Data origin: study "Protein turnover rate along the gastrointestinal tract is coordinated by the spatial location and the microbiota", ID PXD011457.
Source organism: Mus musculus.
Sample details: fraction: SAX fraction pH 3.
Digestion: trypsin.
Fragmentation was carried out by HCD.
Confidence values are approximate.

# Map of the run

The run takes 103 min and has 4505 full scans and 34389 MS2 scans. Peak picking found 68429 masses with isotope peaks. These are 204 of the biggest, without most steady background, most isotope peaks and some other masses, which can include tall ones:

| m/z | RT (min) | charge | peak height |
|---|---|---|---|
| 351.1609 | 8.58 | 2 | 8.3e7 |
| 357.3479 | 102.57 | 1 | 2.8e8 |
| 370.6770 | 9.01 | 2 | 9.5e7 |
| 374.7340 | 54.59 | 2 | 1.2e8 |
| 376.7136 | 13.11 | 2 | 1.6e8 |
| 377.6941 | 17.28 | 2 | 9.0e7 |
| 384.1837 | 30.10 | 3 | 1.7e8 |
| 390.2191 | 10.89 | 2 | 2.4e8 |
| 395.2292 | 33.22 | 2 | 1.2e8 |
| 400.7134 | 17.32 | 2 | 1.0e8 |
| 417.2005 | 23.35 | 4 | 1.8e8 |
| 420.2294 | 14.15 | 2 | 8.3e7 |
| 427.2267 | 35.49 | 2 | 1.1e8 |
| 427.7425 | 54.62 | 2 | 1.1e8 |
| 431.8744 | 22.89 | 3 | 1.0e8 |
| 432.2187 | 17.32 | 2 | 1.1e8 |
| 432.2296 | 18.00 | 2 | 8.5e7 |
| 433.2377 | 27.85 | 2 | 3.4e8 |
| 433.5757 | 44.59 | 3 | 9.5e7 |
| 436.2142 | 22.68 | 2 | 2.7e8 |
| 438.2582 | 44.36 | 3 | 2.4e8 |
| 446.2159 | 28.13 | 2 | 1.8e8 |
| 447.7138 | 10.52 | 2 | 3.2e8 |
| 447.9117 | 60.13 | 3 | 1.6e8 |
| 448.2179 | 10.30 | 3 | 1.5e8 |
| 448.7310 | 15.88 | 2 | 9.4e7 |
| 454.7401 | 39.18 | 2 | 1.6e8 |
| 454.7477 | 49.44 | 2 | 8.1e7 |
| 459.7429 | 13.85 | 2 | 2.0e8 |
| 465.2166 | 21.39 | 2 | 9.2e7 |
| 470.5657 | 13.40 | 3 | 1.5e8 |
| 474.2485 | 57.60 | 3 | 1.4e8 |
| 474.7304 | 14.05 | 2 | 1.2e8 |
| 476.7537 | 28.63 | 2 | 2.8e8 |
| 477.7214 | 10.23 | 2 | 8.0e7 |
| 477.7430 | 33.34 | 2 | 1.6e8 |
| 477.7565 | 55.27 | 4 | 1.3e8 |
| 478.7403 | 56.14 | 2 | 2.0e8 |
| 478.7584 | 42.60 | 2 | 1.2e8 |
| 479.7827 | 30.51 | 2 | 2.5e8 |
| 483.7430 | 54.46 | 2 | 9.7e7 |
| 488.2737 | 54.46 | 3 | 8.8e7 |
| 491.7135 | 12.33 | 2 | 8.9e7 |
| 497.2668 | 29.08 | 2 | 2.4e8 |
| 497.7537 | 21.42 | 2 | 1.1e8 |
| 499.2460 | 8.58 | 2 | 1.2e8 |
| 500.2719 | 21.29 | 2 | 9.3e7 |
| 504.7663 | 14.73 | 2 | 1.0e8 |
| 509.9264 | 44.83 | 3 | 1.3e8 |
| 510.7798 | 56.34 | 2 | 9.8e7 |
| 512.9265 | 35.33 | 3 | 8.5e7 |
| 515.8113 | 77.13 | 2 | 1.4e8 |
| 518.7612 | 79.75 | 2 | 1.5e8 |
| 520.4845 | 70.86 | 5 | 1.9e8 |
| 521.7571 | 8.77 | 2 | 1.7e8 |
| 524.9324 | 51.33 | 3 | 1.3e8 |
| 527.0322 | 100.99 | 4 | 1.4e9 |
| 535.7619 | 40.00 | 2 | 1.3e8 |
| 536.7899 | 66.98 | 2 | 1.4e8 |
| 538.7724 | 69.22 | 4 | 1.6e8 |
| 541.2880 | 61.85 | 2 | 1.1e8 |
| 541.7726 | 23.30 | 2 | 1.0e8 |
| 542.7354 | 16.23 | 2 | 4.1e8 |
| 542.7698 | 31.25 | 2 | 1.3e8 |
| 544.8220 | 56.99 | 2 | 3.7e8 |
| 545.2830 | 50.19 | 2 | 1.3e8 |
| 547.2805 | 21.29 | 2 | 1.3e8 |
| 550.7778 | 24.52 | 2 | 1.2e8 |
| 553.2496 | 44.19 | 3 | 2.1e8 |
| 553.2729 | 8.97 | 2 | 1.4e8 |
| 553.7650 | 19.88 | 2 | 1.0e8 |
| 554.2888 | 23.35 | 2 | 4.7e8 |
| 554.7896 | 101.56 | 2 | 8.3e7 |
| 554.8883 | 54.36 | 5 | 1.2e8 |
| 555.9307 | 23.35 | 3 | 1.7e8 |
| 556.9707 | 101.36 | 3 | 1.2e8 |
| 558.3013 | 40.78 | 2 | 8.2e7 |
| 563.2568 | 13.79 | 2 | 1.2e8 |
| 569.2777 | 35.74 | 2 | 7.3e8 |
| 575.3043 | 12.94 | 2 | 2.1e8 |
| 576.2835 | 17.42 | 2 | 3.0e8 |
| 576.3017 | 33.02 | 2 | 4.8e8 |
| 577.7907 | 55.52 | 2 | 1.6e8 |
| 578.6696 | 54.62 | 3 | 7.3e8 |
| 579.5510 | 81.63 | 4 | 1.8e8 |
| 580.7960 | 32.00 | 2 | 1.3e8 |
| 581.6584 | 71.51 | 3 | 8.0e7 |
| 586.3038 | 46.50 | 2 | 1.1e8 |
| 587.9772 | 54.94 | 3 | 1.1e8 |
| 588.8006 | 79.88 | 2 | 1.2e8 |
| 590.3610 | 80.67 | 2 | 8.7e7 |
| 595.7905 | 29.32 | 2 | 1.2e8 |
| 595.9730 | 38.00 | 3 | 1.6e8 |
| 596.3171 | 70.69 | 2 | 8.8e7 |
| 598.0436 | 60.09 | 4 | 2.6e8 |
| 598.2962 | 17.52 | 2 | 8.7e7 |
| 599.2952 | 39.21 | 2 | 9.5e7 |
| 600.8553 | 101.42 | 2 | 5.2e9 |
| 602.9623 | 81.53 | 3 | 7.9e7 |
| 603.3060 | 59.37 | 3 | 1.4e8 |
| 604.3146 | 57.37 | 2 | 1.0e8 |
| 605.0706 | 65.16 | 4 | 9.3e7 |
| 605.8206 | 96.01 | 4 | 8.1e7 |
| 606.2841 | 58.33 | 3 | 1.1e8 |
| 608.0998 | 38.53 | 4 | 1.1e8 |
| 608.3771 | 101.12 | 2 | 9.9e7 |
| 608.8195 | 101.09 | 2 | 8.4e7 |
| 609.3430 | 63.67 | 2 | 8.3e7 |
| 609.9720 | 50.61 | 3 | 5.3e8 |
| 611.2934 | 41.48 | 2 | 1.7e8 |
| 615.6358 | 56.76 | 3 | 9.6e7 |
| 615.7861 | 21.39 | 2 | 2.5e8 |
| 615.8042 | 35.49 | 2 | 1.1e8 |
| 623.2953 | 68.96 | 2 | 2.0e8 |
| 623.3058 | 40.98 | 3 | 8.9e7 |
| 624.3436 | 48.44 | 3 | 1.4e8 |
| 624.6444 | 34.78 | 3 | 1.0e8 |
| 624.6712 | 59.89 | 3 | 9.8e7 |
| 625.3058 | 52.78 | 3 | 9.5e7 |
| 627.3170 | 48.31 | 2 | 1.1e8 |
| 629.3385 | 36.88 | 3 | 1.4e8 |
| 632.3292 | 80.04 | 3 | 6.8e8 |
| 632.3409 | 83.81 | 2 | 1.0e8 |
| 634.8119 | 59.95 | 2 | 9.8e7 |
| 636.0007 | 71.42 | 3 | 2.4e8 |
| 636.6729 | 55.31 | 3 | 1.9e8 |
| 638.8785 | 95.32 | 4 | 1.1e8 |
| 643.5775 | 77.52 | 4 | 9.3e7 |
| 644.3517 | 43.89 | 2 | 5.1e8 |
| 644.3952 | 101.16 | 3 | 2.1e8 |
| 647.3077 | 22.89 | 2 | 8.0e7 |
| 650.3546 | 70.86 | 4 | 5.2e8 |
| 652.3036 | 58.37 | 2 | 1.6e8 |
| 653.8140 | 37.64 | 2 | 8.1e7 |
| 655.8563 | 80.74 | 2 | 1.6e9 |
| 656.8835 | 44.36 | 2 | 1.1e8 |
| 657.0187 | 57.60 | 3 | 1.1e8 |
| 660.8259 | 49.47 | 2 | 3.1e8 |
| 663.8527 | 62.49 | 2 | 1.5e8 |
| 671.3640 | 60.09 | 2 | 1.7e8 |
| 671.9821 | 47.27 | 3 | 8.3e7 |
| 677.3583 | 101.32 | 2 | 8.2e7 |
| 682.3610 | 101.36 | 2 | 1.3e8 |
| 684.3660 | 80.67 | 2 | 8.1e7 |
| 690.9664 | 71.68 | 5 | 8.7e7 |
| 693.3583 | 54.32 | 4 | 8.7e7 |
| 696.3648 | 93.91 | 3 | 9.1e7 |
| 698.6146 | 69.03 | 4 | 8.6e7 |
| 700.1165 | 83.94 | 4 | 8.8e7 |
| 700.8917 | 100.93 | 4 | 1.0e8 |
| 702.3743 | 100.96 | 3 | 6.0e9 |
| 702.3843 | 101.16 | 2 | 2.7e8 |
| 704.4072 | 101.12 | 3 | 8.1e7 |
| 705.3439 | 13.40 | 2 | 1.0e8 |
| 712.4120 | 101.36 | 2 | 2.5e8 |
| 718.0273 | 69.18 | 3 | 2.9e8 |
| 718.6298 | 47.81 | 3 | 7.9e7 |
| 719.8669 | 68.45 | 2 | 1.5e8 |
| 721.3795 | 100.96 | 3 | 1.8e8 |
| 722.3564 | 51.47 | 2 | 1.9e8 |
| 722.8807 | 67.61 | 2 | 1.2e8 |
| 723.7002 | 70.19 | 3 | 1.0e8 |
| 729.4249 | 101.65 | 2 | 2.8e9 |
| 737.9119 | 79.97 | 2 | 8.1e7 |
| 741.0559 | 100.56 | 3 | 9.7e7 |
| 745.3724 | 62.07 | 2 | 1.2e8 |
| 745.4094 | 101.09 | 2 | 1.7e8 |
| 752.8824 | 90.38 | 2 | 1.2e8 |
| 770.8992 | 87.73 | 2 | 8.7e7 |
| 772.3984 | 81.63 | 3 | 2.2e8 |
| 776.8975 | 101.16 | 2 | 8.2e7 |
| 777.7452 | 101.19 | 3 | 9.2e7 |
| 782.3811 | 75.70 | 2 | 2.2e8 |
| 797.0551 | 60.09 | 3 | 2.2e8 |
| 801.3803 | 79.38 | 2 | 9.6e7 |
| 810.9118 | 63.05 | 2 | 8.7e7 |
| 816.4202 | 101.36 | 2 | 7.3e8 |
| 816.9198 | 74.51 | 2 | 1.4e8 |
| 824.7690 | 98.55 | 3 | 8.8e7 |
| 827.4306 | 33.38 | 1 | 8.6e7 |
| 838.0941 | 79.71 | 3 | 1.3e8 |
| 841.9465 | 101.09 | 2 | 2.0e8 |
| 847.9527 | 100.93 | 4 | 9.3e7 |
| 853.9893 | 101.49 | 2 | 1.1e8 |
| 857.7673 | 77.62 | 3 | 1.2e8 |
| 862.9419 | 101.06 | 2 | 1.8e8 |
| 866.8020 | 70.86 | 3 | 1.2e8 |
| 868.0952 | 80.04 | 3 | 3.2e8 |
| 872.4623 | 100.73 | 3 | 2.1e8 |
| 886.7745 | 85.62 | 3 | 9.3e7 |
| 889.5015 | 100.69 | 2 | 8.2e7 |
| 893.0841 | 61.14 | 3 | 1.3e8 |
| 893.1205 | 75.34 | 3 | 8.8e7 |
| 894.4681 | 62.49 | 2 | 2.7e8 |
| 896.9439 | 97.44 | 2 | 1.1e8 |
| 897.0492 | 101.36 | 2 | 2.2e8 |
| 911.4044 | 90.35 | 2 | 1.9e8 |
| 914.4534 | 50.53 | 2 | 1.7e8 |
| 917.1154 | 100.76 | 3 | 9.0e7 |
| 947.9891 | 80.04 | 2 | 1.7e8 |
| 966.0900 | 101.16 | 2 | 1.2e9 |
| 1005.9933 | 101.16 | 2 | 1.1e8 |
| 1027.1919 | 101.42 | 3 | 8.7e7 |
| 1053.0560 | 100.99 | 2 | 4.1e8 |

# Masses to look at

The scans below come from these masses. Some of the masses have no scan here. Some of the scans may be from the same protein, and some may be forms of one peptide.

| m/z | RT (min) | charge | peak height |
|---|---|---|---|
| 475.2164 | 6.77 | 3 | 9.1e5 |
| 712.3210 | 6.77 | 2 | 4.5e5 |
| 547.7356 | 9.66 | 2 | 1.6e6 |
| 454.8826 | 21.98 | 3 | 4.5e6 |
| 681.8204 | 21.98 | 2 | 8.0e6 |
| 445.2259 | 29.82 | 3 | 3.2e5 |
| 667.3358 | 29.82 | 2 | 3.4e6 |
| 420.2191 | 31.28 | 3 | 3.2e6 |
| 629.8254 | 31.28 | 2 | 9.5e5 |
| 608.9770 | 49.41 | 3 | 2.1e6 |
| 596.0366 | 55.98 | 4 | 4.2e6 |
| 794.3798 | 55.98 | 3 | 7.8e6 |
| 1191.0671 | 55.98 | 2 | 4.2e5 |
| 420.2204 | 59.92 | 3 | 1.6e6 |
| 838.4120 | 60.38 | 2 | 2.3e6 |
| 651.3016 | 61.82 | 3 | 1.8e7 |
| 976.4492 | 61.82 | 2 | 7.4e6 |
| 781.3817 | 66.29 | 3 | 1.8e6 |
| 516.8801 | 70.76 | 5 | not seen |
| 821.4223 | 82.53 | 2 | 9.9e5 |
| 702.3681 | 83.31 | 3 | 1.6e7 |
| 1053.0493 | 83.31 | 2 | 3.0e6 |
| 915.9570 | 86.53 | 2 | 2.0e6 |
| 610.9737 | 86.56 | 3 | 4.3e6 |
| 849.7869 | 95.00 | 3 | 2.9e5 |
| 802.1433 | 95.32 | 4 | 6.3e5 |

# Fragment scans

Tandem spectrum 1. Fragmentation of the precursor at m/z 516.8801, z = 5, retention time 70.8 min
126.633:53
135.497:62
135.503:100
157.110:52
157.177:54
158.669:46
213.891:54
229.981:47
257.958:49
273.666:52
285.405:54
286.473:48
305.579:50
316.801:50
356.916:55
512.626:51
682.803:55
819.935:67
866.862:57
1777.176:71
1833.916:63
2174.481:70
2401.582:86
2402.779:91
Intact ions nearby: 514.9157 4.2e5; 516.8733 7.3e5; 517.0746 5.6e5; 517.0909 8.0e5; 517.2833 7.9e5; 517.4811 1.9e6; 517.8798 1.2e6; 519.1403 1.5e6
Peak assignments: nothing assigned
Best match: not identified

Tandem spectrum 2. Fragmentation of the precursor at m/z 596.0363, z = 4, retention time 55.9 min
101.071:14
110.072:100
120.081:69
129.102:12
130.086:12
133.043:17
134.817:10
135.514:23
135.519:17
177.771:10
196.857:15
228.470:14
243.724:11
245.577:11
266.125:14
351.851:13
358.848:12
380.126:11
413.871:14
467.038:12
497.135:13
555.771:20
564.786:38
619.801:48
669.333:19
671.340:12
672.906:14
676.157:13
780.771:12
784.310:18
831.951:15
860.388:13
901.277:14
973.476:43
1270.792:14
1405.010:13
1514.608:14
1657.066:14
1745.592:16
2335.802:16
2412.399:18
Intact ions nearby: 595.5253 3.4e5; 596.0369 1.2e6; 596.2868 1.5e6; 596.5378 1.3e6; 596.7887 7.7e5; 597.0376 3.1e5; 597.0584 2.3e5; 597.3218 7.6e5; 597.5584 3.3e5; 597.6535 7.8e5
Peak assignments:
784.310,y7
860.388,b7
973.476,b8 +L
555.771,b9 2+ +H
619.801,b10 2+ +Q
669.333,b11 2+ +V
129.102,y1-H2O
130.086,y1-NH3
133.043,a1
266.125,int. HQ
101.071,imm Q
110.072,imm H
120.081,imm F
Best match: C[+57.0215]LDRSEVLHQVFISTC[+57.0215]DSSK 0.90
Protein: N-acetylgalactosaminyltransferase 7 (Galnt7, Q80VA0)

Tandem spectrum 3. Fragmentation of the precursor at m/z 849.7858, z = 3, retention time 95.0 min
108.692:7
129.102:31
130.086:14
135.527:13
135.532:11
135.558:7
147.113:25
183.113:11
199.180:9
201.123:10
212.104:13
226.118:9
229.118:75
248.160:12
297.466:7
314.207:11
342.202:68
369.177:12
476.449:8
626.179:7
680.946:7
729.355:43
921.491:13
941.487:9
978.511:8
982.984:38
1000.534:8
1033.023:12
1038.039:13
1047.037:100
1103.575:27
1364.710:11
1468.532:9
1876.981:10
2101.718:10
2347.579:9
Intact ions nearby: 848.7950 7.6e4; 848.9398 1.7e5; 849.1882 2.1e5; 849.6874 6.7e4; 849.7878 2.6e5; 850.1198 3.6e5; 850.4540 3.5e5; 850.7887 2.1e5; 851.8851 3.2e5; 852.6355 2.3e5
Peak assignments:
147.113,y1 +K
1047.037,y18 2+
1103.575,y19 2+ +L
229.118,b2 +EV
342.202,b3 +I
129.102,y1-H2O
130.086,y1-NH3
1038.039,y18-H2O 2+
201.123,a2
314.207,a3
Best match: EVILDLIPYENIMVSRALDTDK 0.60
Protein: Sulfhydryl oxidase 2 (Qsox2, Q3TMX7), if the peptide is right

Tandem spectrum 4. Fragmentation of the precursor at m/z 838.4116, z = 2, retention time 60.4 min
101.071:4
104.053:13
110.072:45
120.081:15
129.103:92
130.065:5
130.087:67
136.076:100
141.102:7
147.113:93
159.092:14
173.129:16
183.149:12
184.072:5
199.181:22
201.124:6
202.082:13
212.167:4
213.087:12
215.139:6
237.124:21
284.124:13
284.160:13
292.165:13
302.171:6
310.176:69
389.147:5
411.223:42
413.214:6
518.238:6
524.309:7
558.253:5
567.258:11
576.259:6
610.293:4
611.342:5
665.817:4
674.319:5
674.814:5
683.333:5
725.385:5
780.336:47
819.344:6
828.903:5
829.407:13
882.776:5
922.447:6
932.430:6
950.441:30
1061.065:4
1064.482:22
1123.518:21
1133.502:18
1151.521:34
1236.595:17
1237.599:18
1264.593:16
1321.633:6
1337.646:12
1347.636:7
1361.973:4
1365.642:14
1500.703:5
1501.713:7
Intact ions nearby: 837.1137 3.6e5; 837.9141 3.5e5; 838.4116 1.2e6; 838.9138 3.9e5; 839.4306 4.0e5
Peak assignments:
147.113,y1 +K
310.176,y2 +Y
411.223,y3 +T
524.309,y4 +L
611.342,y5 +S
725.385,y6 +N
518.238,b4
780.336,b6 +FD
950.441,b8 +GL
1064.482,b9 +N
1151.521,b10 +S
576.259,b10 2+
1264.593,b11 +L
1365.642,b12 +T
683.333,b12 2+
129.103,y1-H2O
130.087,y1-NH3
292.165,y2-H2O
213.087,b2-H2O
819.344,b7-H2O
932.430,b8-H2O
1133.502,b10-H2O
567.258,b10-H2O 2+
1347.636,b12-H2O
674.319,b12-H2O 2+
674.814,b12-NH3 2+
922.447,a8
1123.518,a10
1337.646,a12
828.903,precursor-H2O 2+
829.407,precursor-NH3 2+
173.129,int. SL-CO
184.072,int. NS-H2O
201.124,int. SL
202.082,int. NS
215.139,int. LT
284.160,int. SLT-H2O
302.171,int. SLT
104.053,imm M
120.081,imm F
136.076,imm Y
Best match: ETMRFDGLNSLTYK picked at isotope +1 0.99
Protein: Beta-1,4-galactosyltransferase 1 (B4galt1, P15535)

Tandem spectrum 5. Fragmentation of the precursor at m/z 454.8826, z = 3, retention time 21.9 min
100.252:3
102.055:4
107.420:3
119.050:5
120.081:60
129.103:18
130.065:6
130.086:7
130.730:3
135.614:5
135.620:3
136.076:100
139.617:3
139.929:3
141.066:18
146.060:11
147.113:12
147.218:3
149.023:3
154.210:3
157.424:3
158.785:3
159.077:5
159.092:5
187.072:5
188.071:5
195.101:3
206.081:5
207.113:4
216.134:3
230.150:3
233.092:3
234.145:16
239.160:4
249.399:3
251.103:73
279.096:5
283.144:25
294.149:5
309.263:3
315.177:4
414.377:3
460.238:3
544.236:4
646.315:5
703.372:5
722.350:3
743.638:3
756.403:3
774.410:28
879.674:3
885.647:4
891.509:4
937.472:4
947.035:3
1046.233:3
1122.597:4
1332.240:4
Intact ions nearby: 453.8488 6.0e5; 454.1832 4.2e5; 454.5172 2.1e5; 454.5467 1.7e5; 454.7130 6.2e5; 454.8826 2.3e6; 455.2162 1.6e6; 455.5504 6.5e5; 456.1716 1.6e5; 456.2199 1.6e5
Peak assignments:
147.113,y1 +K
234.145,y2 +S
460.238,y4 +PE
703.372,y6 +SR
774.410,y7 +A
937.472,y8 +Y
279.096,b2 +DY
129.103,y1-H2O
130.086,y1-NH3
216.134,y2-H2O
756.403,y7-H2O
251.103,a2
141.066,int. AS-H2O
159.077,int. AS
315.177,int. ASR
102.055,imm E
120.081,imm F
136.076,imm Y
Best match: DYFYASRPESK 0.99
Protein: N-acetylgalactosaminyltransferase 7 (Galnt7, Q80VA0)

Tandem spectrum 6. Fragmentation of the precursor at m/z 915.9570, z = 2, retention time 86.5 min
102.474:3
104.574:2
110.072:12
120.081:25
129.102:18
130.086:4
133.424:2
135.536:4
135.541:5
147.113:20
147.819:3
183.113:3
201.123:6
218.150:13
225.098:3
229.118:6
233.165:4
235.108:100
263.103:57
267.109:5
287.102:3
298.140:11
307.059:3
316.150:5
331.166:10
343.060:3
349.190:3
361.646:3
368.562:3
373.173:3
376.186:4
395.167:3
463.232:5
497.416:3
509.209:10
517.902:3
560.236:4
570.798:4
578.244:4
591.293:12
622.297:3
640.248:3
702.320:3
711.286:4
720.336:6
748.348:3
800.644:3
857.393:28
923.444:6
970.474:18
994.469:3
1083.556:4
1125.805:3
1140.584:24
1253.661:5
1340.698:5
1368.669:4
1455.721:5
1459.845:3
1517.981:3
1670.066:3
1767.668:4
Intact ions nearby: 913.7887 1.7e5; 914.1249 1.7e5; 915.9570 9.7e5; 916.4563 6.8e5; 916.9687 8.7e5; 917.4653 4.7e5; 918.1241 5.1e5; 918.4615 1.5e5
Peak assignments:
147.113,y1 +K
218.150,y2 +A
349.190,y3 +M
463.232,y4 +N
591.293,y5 +Q
720.336,y6 +E
857.393,y7 +H
970.474,y8 +L
1083.556,y9 +L
1140.584,y10 +G
570.798,y10 2+
1253.661,y11 +L
1340.698,y12 +S
1455.721,y13 +D
263.103,b2 +DF
376.186,b3 +I
578.244,b5 +DS
748.348,b7 +LG
1368.669,b12
129.102,y1-H2O
130.086,y1-NH3
201.123,y2-NH3
702.320,y6-H2O
560.236,b5-H2O
235.108,a2
229.118,int. ID
267.109,int. HE
298.140,int. IDS-H2O
316.150,int. IDS
373.173,int. DSLG
395.167,int. HEQ
509.209,int. HEQN
110.072,imm H
120.081,imm F
Best match: DFIDSLGLLHEQNMAK 0.99
Protein: Eukaryotic translation initiation factor 3 subunit M (Eif3m, Q99JX4)

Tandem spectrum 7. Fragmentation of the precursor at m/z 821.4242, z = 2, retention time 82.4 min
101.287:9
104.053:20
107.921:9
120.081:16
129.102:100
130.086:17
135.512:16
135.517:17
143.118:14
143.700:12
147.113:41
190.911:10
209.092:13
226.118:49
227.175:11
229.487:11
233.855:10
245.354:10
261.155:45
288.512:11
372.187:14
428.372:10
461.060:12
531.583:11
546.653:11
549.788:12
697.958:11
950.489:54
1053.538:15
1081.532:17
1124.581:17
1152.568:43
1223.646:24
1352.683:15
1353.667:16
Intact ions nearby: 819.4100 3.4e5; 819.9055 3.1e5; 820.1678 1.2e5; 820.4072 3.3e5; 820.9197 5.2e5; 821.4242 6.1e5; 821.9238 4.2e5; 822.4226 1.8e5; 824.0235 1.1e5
Peak assignments:
147.113,y1 +K
261.155,y2 +N
1353.667,y12
950.489,b8
1081.532,b9 +M
1152.568,b10 +A
129.102,y1-H2O
130.086,y1-NH3
372.187,y3-H2O
1053.538,a9
1124.581,a10
104.053,imm M
120.081,imm F
Best match: MRLLTFMGMAVENK picked at isotope +1 0.90
Protein: Eukaryotic translation initiation factor 3 subunit M (Eif3m, Q99JX4)

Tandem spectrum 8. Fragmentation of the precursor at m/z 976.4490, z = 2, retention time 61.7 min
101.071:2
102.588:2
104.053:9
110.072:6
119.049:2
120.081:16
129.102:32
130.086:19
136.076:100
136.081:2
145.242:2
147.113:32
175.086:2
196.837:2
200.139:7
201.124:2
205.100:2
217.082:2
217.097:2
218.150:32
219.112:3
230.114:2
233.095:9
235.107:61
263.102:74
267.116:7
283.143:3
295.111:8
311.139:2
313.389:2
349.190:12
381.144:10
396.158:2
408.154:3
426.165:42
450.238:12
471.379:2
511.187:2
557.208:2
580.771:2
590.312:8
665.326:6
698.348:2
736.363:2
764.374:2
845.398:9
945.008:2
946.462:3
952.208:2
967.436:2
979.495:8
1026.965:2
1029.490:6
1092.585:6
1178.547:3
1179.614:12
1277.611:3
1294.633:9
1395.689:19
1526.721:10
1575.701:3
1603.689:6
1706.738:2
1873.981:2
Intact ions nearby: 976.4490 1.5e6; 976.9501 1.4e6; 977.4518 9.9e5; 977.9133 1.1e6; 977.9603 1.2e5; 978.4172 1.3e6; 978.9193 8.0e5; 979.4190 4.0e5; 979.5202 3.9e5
Peak assignments:
147.113,y1 +K
218.150,y2 +A
349.190,y3 +M
450.238,y4 +T
665.326,y6 +SQ
736.363,y7 +A
979.495,y9 +SR
1092.585,y10 +I
1179.614,y11 +S
590.312,y11 2+
1294.633,y12 +D
1395.689,y13 +T
698.348,y13 2+
1526.721,y14 +M
845.398,y15 2+ +Y
263.102,b2 +DF
426.165,b3 +Y
557.208,b4 +M
129.102,y1-H2O
130.086,y1-NH3
200.139,y2-H2O
201.124,y2-NH3
1277.611,y12-NH3
408.154,b3-H2O
235.107,a2
967.436,precursor-H2O 2+
205.100,int. MT-CO
217.082,int. TD
230.114,int. QT
233.095,int. MT
267.116,int. YM-CO
283.143,int. FY-CO
295.111,int. YM
311.139,int. FY
396.158,int. YMT
511.187,int. YMTD
101.071,imm Q
104.053,imm M
120.081,imm F
136.076,imm Y
Best match: DFYMTDSISRASQTMAK 0.99
Protein: NADH-ubiquinone oxidoreductase 75 kDa subunit, mitochondrial (Ndufs1, Q91VD9)

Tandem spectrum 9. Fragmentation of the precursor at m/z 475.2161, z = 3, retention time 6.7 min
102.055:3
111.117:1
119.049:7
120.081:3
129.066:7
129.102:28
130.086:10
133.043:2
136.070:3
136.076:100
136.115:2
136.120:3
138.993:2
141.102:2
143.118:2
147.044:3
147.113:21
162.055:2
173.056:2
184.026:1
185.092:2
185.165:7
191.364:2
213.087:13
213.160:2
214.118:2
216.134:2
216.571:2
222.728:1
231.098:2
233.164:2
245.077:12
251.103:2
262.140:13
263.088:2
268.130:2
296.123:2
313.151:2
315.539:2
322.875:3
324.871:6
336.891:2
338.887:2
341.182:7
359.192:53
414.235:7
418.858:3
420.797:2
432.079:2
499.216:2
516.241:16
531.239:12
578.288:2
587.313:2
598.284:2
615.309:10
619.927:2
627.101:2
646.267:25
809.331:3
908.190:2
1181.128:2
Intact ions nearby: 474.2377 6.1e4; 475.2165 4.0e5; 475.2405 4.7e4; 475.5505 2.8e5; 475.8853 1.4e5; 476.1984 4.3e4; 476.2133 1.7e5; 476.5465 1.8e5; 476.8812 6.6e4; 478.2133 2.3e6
Peak assignments:
147.113,y1 +K
262.140,y2 +D
359.192,y3 +P
531.239,y5 +GD
646.267,y6 +D
809.331,y7 +Y
516.241,b5
615.309,b6 +V
129.102,y1-H2O
130.086,y1-NH3
341.182,y3-H2O
313.151,b3-NH3
499.216,b5-NH3
598.284,b6-NH3
587.313,a6
173.056,int. DG
185.092,int. DP-CO
213.087,int. DP
216.134,int. SK
414.235,int. KGEV
102.055,imm E
136.076,imm Y
Best match: NSKGEVYDGDPDK 0.99
Protein: Mitochondrial import inner membrane translocase subunit TIM44 (Timm44, O35857)

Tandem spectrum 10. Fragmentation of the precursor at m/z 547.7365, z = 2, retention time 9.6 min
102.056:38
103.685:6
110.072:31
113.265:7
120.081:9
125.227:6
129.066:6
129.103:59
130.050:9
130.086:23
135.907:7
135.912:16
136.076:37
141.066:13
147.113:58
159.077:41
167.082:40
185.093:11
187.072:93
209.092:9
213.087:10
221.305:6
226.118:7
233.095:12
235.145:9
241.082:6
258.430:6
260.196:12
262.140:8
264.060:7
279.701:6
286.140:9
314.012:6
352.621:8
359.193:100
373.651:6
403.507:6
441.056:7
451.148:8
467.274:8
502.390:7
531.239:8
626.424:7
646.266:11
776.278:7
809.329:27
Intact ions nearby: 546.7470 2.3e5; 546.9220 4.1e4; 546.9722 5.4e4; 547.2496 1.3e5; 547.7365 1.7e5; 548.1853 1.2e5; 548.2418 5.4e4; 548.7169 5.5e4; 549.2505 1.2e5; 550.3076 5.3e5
Relative to scan 9, this peptide measures about 329.17 Da lighter. Recurring here: scan 9's y1, y2, y3, y5, y6 and y7. Moved by the same mass: that scan's b5 to 187.072 (b2 here), b6 to 286.140 (b3 here).
Peak assignments:
147.113,y1 +K
262.140,y2 +D
359.193,y3 +P
531.239,y5 +GD
646.266,y6 +D
809.329,y7 +Y
187.072,b2 +GE
286.140,b3 +V
129.103,y1-H2O
130.086,y1-NH3
159.077,a2
185.093,int. DP-CO
213.087,int. DP
451.148,int. YDGD
102.056,imm E
136.076,imm Y
Best match: GEVYDGDPDK 0.99
Protein: Mitochondrial import inner membrane translocase subunit TIM44 (Timm44, O35857)

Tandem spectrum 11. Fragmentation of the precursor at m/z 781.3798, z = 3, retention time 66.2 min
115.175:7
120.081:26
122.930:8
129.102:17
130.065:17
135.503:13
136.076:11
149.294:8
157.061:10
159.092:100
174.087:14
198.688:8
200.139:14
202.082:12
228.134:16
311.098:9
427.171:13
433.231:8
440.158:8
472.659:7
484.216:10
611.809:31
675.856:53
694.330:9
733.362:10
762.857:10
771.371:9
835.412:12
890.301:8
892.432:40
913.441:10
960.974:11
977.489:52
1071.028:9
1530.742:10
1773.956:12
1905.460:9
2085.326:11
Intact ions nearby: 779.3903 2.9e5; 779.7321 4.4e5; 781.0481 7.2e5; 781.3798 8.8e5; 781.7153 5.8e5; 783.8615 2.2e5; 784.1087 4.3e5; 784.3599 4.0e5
Peak assignments:
675.856,y11 2+
733.362,y12 2+ +D
835.412,y14 2+ +FG
892.432,y15 2+ +N
977.489,y17 2+ +GL
202.082,b2 +NS
129.102,y1-H2O
427.171,b4-H2O
174.087,a2
200.139,int. LN-CO
228.134,int. LN
120.081,imm F
136.076,imm Y
159.092,imm W
Best match: NSWGLNFGDQGYIRMARNNK picked at isotope +1 0.90
Protein: Cathepsin S (Ctss, O70370)

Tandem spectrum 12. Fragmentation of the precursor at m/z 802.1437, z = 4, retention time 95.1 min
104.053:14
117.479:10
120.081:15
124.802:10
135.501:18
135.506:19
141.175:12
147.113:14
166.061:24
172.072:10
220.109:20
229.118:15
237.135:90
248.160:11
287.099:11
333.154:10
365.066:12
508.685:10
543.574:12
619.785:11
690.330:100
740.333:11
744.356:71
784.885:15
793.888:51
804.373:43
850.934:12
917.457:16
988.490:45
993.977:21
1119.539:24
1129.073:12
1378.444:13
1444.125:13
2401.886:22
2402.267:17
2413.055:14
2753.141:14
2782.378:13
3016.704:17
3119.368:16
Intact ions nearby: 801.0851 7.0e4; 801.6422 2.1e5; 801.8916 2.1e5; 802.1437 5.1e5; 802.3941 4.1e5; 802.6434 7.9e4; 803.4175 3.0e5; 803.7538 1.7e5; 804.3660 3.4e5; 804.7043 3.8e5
Peak assignments:
147.113,y1 +K
248.160,y2 +T
690.330,y6
804.373,y7 +N
917.457,y8 +I
988.490,y9 +A
1119.539,y10 +M
237.135,b2 +VH
744.356,b15 2+
793.888,b16 2+ +V
740.333,b7-H2O
784.885,b16-H2O 2+
172.072,int. GN
229.118,int. ID
287.099,int. DGN
104.053,imm M
120.081,imm F
Best match: VHSDFTAAATRGAMAVIDGNVMAINPSEETK picked at isotope +2 0.75 / VHSDFTAAATRGAMAVIDGN[+0.9840]VMAINPSEETK picked at isotope +1 0.15
A deamidated peptide is hard to tell from a heavier isotope of the unmodified one.
Protein: Clustered mitochondria protein homolog (Cluh, Q5SW19)

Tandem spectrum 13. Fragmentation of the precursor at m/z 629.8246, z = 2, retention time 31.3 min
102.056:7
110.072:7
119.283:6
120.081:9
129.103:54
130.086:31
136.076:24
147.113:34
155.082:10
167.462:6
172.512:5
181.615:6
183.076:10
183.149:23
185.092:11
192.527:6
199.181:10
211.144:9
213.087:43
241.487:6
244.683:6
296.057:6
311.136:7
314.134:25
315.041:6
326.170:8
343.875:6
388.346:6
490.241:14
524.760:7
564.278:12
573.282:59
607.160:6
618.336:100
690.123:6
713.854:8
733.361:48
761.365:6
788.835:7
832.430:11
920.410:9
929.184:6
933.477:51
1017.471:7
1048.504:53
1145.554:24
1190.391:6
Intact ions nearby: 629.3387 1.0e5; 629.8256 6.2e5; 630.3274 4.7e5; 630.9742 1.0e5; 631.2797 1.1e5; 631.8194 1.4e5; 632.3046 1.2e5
Peak assignments:
147.113,y1 +K
618.336,y4 +WRE
733.361,y5 +D
832.430,y6 +V
933.477,y7 +T
1048.504,y8 +D
524.760,y8 2+
1145.554,y9 +P
573.282,y9 2+
211.144,b2 +LP
326.170,b3 +D
129.103,y1-H2O
130.086,y1-NH3
564.278,y9-H2O 2+
183.149,a2
185.092,int. PD-CO
213.087,int. PD
314.134,int. PDT
102.056,imm E
Best match: LPDTVDWREK 0.99
Protein: Cathepsin S (Ctss, O70370)

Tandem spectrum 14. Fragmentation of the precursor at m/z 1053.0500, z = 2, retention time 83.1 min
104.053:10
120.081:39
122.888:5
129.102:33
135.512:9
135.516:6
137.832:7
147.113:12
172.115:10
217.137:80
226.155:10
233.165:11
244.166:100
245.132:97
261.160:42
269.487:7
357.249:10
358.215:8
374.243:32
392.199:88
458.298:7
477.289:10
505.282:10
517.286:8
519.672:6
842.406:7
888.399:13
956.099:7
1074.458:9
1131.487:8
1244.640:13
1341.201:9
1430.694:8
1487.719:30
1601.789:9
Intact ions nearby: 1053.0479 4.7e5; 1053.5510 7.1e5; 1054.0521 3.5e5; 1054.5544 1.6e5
Peak assignments:
147.113,y1 +K
244.166,y2 +P
357.249,y3 +L
1244.640,y11
1430.694,y13 +AD
1487.719,y14 +G
245.132,b2 +ML
392.199,b3 +F
505.282,b4 +L
129.102,y1-H2O
226.155,y2-H2O
217.137,a2
477.289,a4
233.165,int. LF-CO
261.160,int. LF
374.243,int. LFL
104.053,imm M
120.081,imm F
Best match: MLFLLGADGGC[+57.0215]ITRQDLPK 0.99
Protein: NADH-ubiquinone oxidoreductase 75 kDa subunit, mitochondrial (Ndufs1, Q91VD9)

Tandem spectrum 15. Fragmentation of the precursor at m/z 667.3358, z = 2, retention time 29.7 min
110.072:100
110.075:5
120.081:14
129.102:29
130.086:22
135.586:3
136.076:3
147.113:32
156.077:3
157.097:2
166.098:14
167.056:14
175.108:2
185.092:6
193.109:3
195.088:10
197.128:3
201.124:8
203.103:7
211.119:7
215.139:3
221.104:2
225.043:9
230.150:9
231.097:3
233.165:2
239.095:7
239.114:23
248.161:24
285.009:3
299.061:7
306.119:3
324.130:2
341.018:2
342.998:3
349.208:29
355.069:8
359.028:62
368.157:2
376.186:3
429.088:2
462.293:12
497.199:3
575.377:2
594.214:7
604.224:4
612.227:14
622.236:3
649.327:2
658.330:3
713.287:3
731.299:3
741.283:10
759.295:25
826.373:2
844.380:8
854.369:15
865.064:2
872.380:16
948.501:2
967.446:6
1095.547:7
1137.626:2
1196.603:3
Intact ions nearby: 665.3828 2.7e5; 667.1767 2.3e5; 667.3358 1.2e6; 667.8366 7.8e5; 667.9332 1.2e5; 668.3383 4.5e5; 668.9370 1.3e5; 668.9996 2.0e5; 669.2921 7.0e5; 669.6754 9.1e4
Peak assignments:
147.113,y1 +K
248.161,y2 +T
349.208,y3 +T
462.293,y4 +I
575.377,y5 +I
1095.547,y9
1196.603,y10 +T
239.114,b2 +HT
368.157,b3 +E
497.199,b4 +E
612.227,b5 +D
759.295,b6 +F
872.380,b7 +I
129.102,y1-H2O
130.086,y1-NH3
230.150,y2-H2O
948.501,y8-H2O
221.104,b2-H2O
594.214,b5-H2O
741.283,b6-H2O
854.369,b7-H2O
967.446,b8-H2O
211.119,a2
731.299,a6
844.380,a7
658.330,precursor-H2O 2+
175.108,int. TT-CO
185.092,int. TT-H2O
197.128,int. IT-H2O
203.103,int. TT
215.139,int. IT
231.097,int. TE
376.186,int. DFI
110.072,imm H
120.081,imm F
Best match: HTEEDFIITTK 0.99
Protein: Cholinesterase (Bche, Q03311)

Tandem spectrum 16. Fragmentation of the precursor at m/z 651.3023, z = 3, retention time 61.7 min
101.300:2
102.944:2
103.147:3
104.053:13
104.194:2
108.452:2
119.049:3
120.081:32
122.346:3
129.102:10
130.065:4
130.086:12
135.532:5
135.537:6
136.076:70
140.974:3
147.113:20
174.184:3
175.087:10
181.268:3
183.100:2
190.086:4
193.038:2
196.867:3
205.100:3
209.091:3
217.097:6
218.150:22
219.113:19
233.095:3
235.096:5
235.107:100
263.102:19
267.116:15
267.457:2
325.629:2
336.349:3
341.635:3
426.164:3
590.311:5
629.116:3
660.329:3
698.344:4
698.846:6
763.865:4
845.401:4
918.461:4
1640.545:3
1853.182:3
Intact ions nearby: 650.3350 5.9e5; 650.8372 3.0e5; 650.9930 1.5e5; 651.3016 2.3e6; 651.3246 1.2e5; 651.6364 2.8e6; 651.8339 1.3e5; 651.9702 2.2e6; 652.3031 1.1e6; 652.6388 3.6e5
The same neutral mass as scan 8, in a different charge state and at about the same time. Shared peaks include that scan's b2, b3, y1, y2, y11 2+, y13 2+ and y15 2+.
Peak assignments:
147.113,y1 +K
218.150,y2 +A
590.311,y11 2+
698.344,y13 2+ +TD
763.865,y14 2+ +M
845.401,y15 2+ +Y
263.102,b2 +DF
426.164,b3 +Y
129.102,y1-H2O
130.086,y1-NH3
235.107,a2
205.100,int. MT-CO
233.095,int. MT
104.053,imm M
120.081,imm F
136.076,imm Y
698.846,y13 2+ iso1
Best match: DFYMTDSISRASQTMAK 0.90
Protein: NADH-ubiquinone oxidoreductase 75 kDa subunit, mitochondrial (Ndufs1, Q91VD9)

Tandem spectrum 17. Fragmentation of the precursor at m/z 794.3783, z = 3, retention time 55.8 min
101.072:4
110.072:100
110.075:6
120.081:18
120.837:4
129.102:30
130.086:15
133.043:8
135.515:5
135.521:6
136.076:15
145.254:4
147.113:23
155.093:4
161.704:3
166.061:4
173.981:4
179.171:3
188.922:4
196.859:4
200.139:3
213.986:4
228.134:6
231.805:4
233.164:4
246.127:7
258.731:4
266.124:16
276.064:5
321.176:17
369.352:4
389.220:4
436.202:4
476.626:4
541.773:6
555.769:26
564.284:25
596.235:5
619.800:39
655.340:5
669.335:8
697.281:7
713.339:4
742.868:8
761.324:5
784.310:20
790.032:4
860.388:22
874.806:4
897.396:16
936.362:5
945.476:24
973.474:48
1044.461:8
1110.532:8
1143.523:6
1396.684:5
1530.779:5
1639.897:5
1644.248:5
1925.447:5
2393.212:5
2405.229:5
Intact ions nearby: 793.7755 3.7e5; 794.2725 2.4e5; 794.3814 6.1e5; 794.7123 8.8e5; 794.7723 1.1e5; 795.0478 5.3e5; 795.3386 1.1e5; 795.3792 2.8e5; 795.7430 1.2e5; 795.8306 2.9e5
The same neutral mass as scan 2, at another charge and at about the same time. Shared peaks include that scan's b7, b8, b9 2+, b10 2+, b11 2+ and y7.
Peak assignments:
147.113,y1 +K
321.176,y3 +SS
436.202,y4 +D
596.235,y5 +C[+57.0215]
697.281,y6 +T
784.310,y7 +S
897.396,y8 +I
1044.461,y9 +F
1143.523,y10 +V
761.324,b6
860.388,b7 +V
973.474,b8 +L
1110.532,b9 +H
555.769,b9 2+
619.800,b10 2+ +Q
669.335,b11 2+ +V
742.868,b12 2+ +F
129.102,y1-H2O
130.086,y1-NH3
133.043,a1
246.127,a2
945.476,a8
200.139,int. QV-CO
228.134,int. QV
266.124,int. HQ
276.064,int. C[+57.0215]D
101.072,imm Q
110.072,imm H
120.081,imm F
Best match: C[+57.0215]LDRSEVLHQVFISTC[+57.0215]DSSK 0.99
Protein: N-acetylgalactosaminyltransferase 7 (Galnt7, Q80VA0)

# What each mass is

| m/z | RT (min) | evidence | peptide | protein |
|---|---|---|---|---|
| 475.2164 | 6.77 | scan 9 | NSKGEVYDGDPDK | Timm44 |
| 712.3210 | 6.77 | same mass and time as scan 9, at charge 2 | NSKGEVYDGDPDK | Timm44 |
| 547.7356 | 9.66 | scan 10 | GEVYDGDPDK | Timm44 |
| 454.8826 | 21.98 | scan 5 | DYFYASRPESK | Galnt7 |
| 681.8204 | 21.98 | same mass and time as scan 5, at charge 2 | DYFYASRPESK | Galnt7 |
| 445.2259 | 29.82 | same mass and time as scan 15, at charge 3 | HTEEDFIITTK | Bche |
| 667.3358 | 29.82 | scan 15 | HTEEDFIITTK | Bche |
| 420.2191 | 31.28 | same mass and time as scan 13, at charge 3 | LPDTVDWREK | Ctss |
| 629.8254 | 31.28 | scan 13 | LPDTVDWREK | Ctss |
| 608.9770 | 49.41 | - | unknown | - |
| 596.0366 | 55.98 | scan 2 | C[+57.0215]LDRSEVLHQVFISTC[+57.0215]DSSK | Galnt7 |
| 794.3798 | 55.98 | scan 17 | C[+57.0215]LDRSEVLHQVFISTC[+57.0215]DSSK | Galnt7 |
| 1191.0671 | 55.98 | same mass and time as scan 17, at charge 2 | C[+57.0215]LDRSEVLHQVFISTC[+57.0215]DSSK | Galnt7 |
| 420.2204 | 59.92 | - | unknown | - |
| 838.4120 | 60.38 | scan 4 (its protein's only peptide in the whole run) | ETMRFDGLNSLTYK picked at isotope +1 | B4galt1 (rests on one peptide) |
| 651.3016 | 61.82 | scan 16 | DFYMTDSISRASQTMAK | Ndufs1 |
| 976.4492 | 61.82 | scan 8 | DFYMTDSISRASQTMAK | Ndufs1 |
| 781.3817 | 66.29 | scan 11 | NSWGLNFGDQGYIRMARNNK picked at isotope +1 | Ctss |
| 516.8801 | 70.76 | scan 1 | unknown | - |
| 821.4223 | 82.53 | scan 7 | MRLLTFMGMAVENK picked at isotope +1 | Eif3m |
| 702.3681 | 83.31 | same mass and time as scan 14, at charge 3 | MLFLLGADGGC[+57.0215]ITRQDLPK | Ndufs1 |
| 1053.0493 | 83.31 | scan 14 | MLFLLGADGGC[+57.0215]ITRQDLPK | Ndufs1 |
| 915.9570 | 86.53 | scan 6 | DFIDSLGLLHEQNMAK | Eif3m |
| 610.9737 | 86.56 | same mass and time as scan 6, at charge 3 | DFIDSLGLLHEQNMAK | Eif3m |
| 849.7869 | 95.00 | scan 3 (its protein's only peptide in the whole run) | EVILDLIPYENIMVSRALDTDK (uncertain) | Qsox2, if the peptide is right (rests on one peptide) |
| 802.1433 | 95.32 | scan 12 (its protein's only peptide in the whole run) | VHSDFTAAATRGAMAVIDGNVMAINPSEETK picked at isotope +2 (uncertain) | Cluh (rests on one peptide) |

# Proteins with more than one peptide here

- Scans 2, 5 and 17: 2 peptides of N-acetylgalactosaminyltransferase 7 (Galnt7, Q80VA0). These scans cover residues 478-488 and 625-644 of its 657 residues.
- Scans 6 and 7: 2 peptides of Eukaryotic translation initiation factor 3 subunit M (Eif3m, Q99JX4). These scans cover residues 261-290 of its 374 residues.
- Scans 8, 14 and 16: 2 peptides of NADH-ubiquinone oxidoreductase 75 kDa subunit, mitochondrial (Ndufs1, Q91VD9). These scans cover residues 544-562 and 693-709 of its 727 residues.
- Scans 9 and 10: 2 peptides of Mitochondrial import inner membrane translocase subunit TIM44 (Timm44, O35857). These scans cover residues 403-415 of its 452 residues.
- Scans 11 and 13: 2 peptides of Cathepsin S (Ctss, O70370). These scans cover residues 123-132 and 307-326 of its 340 residues.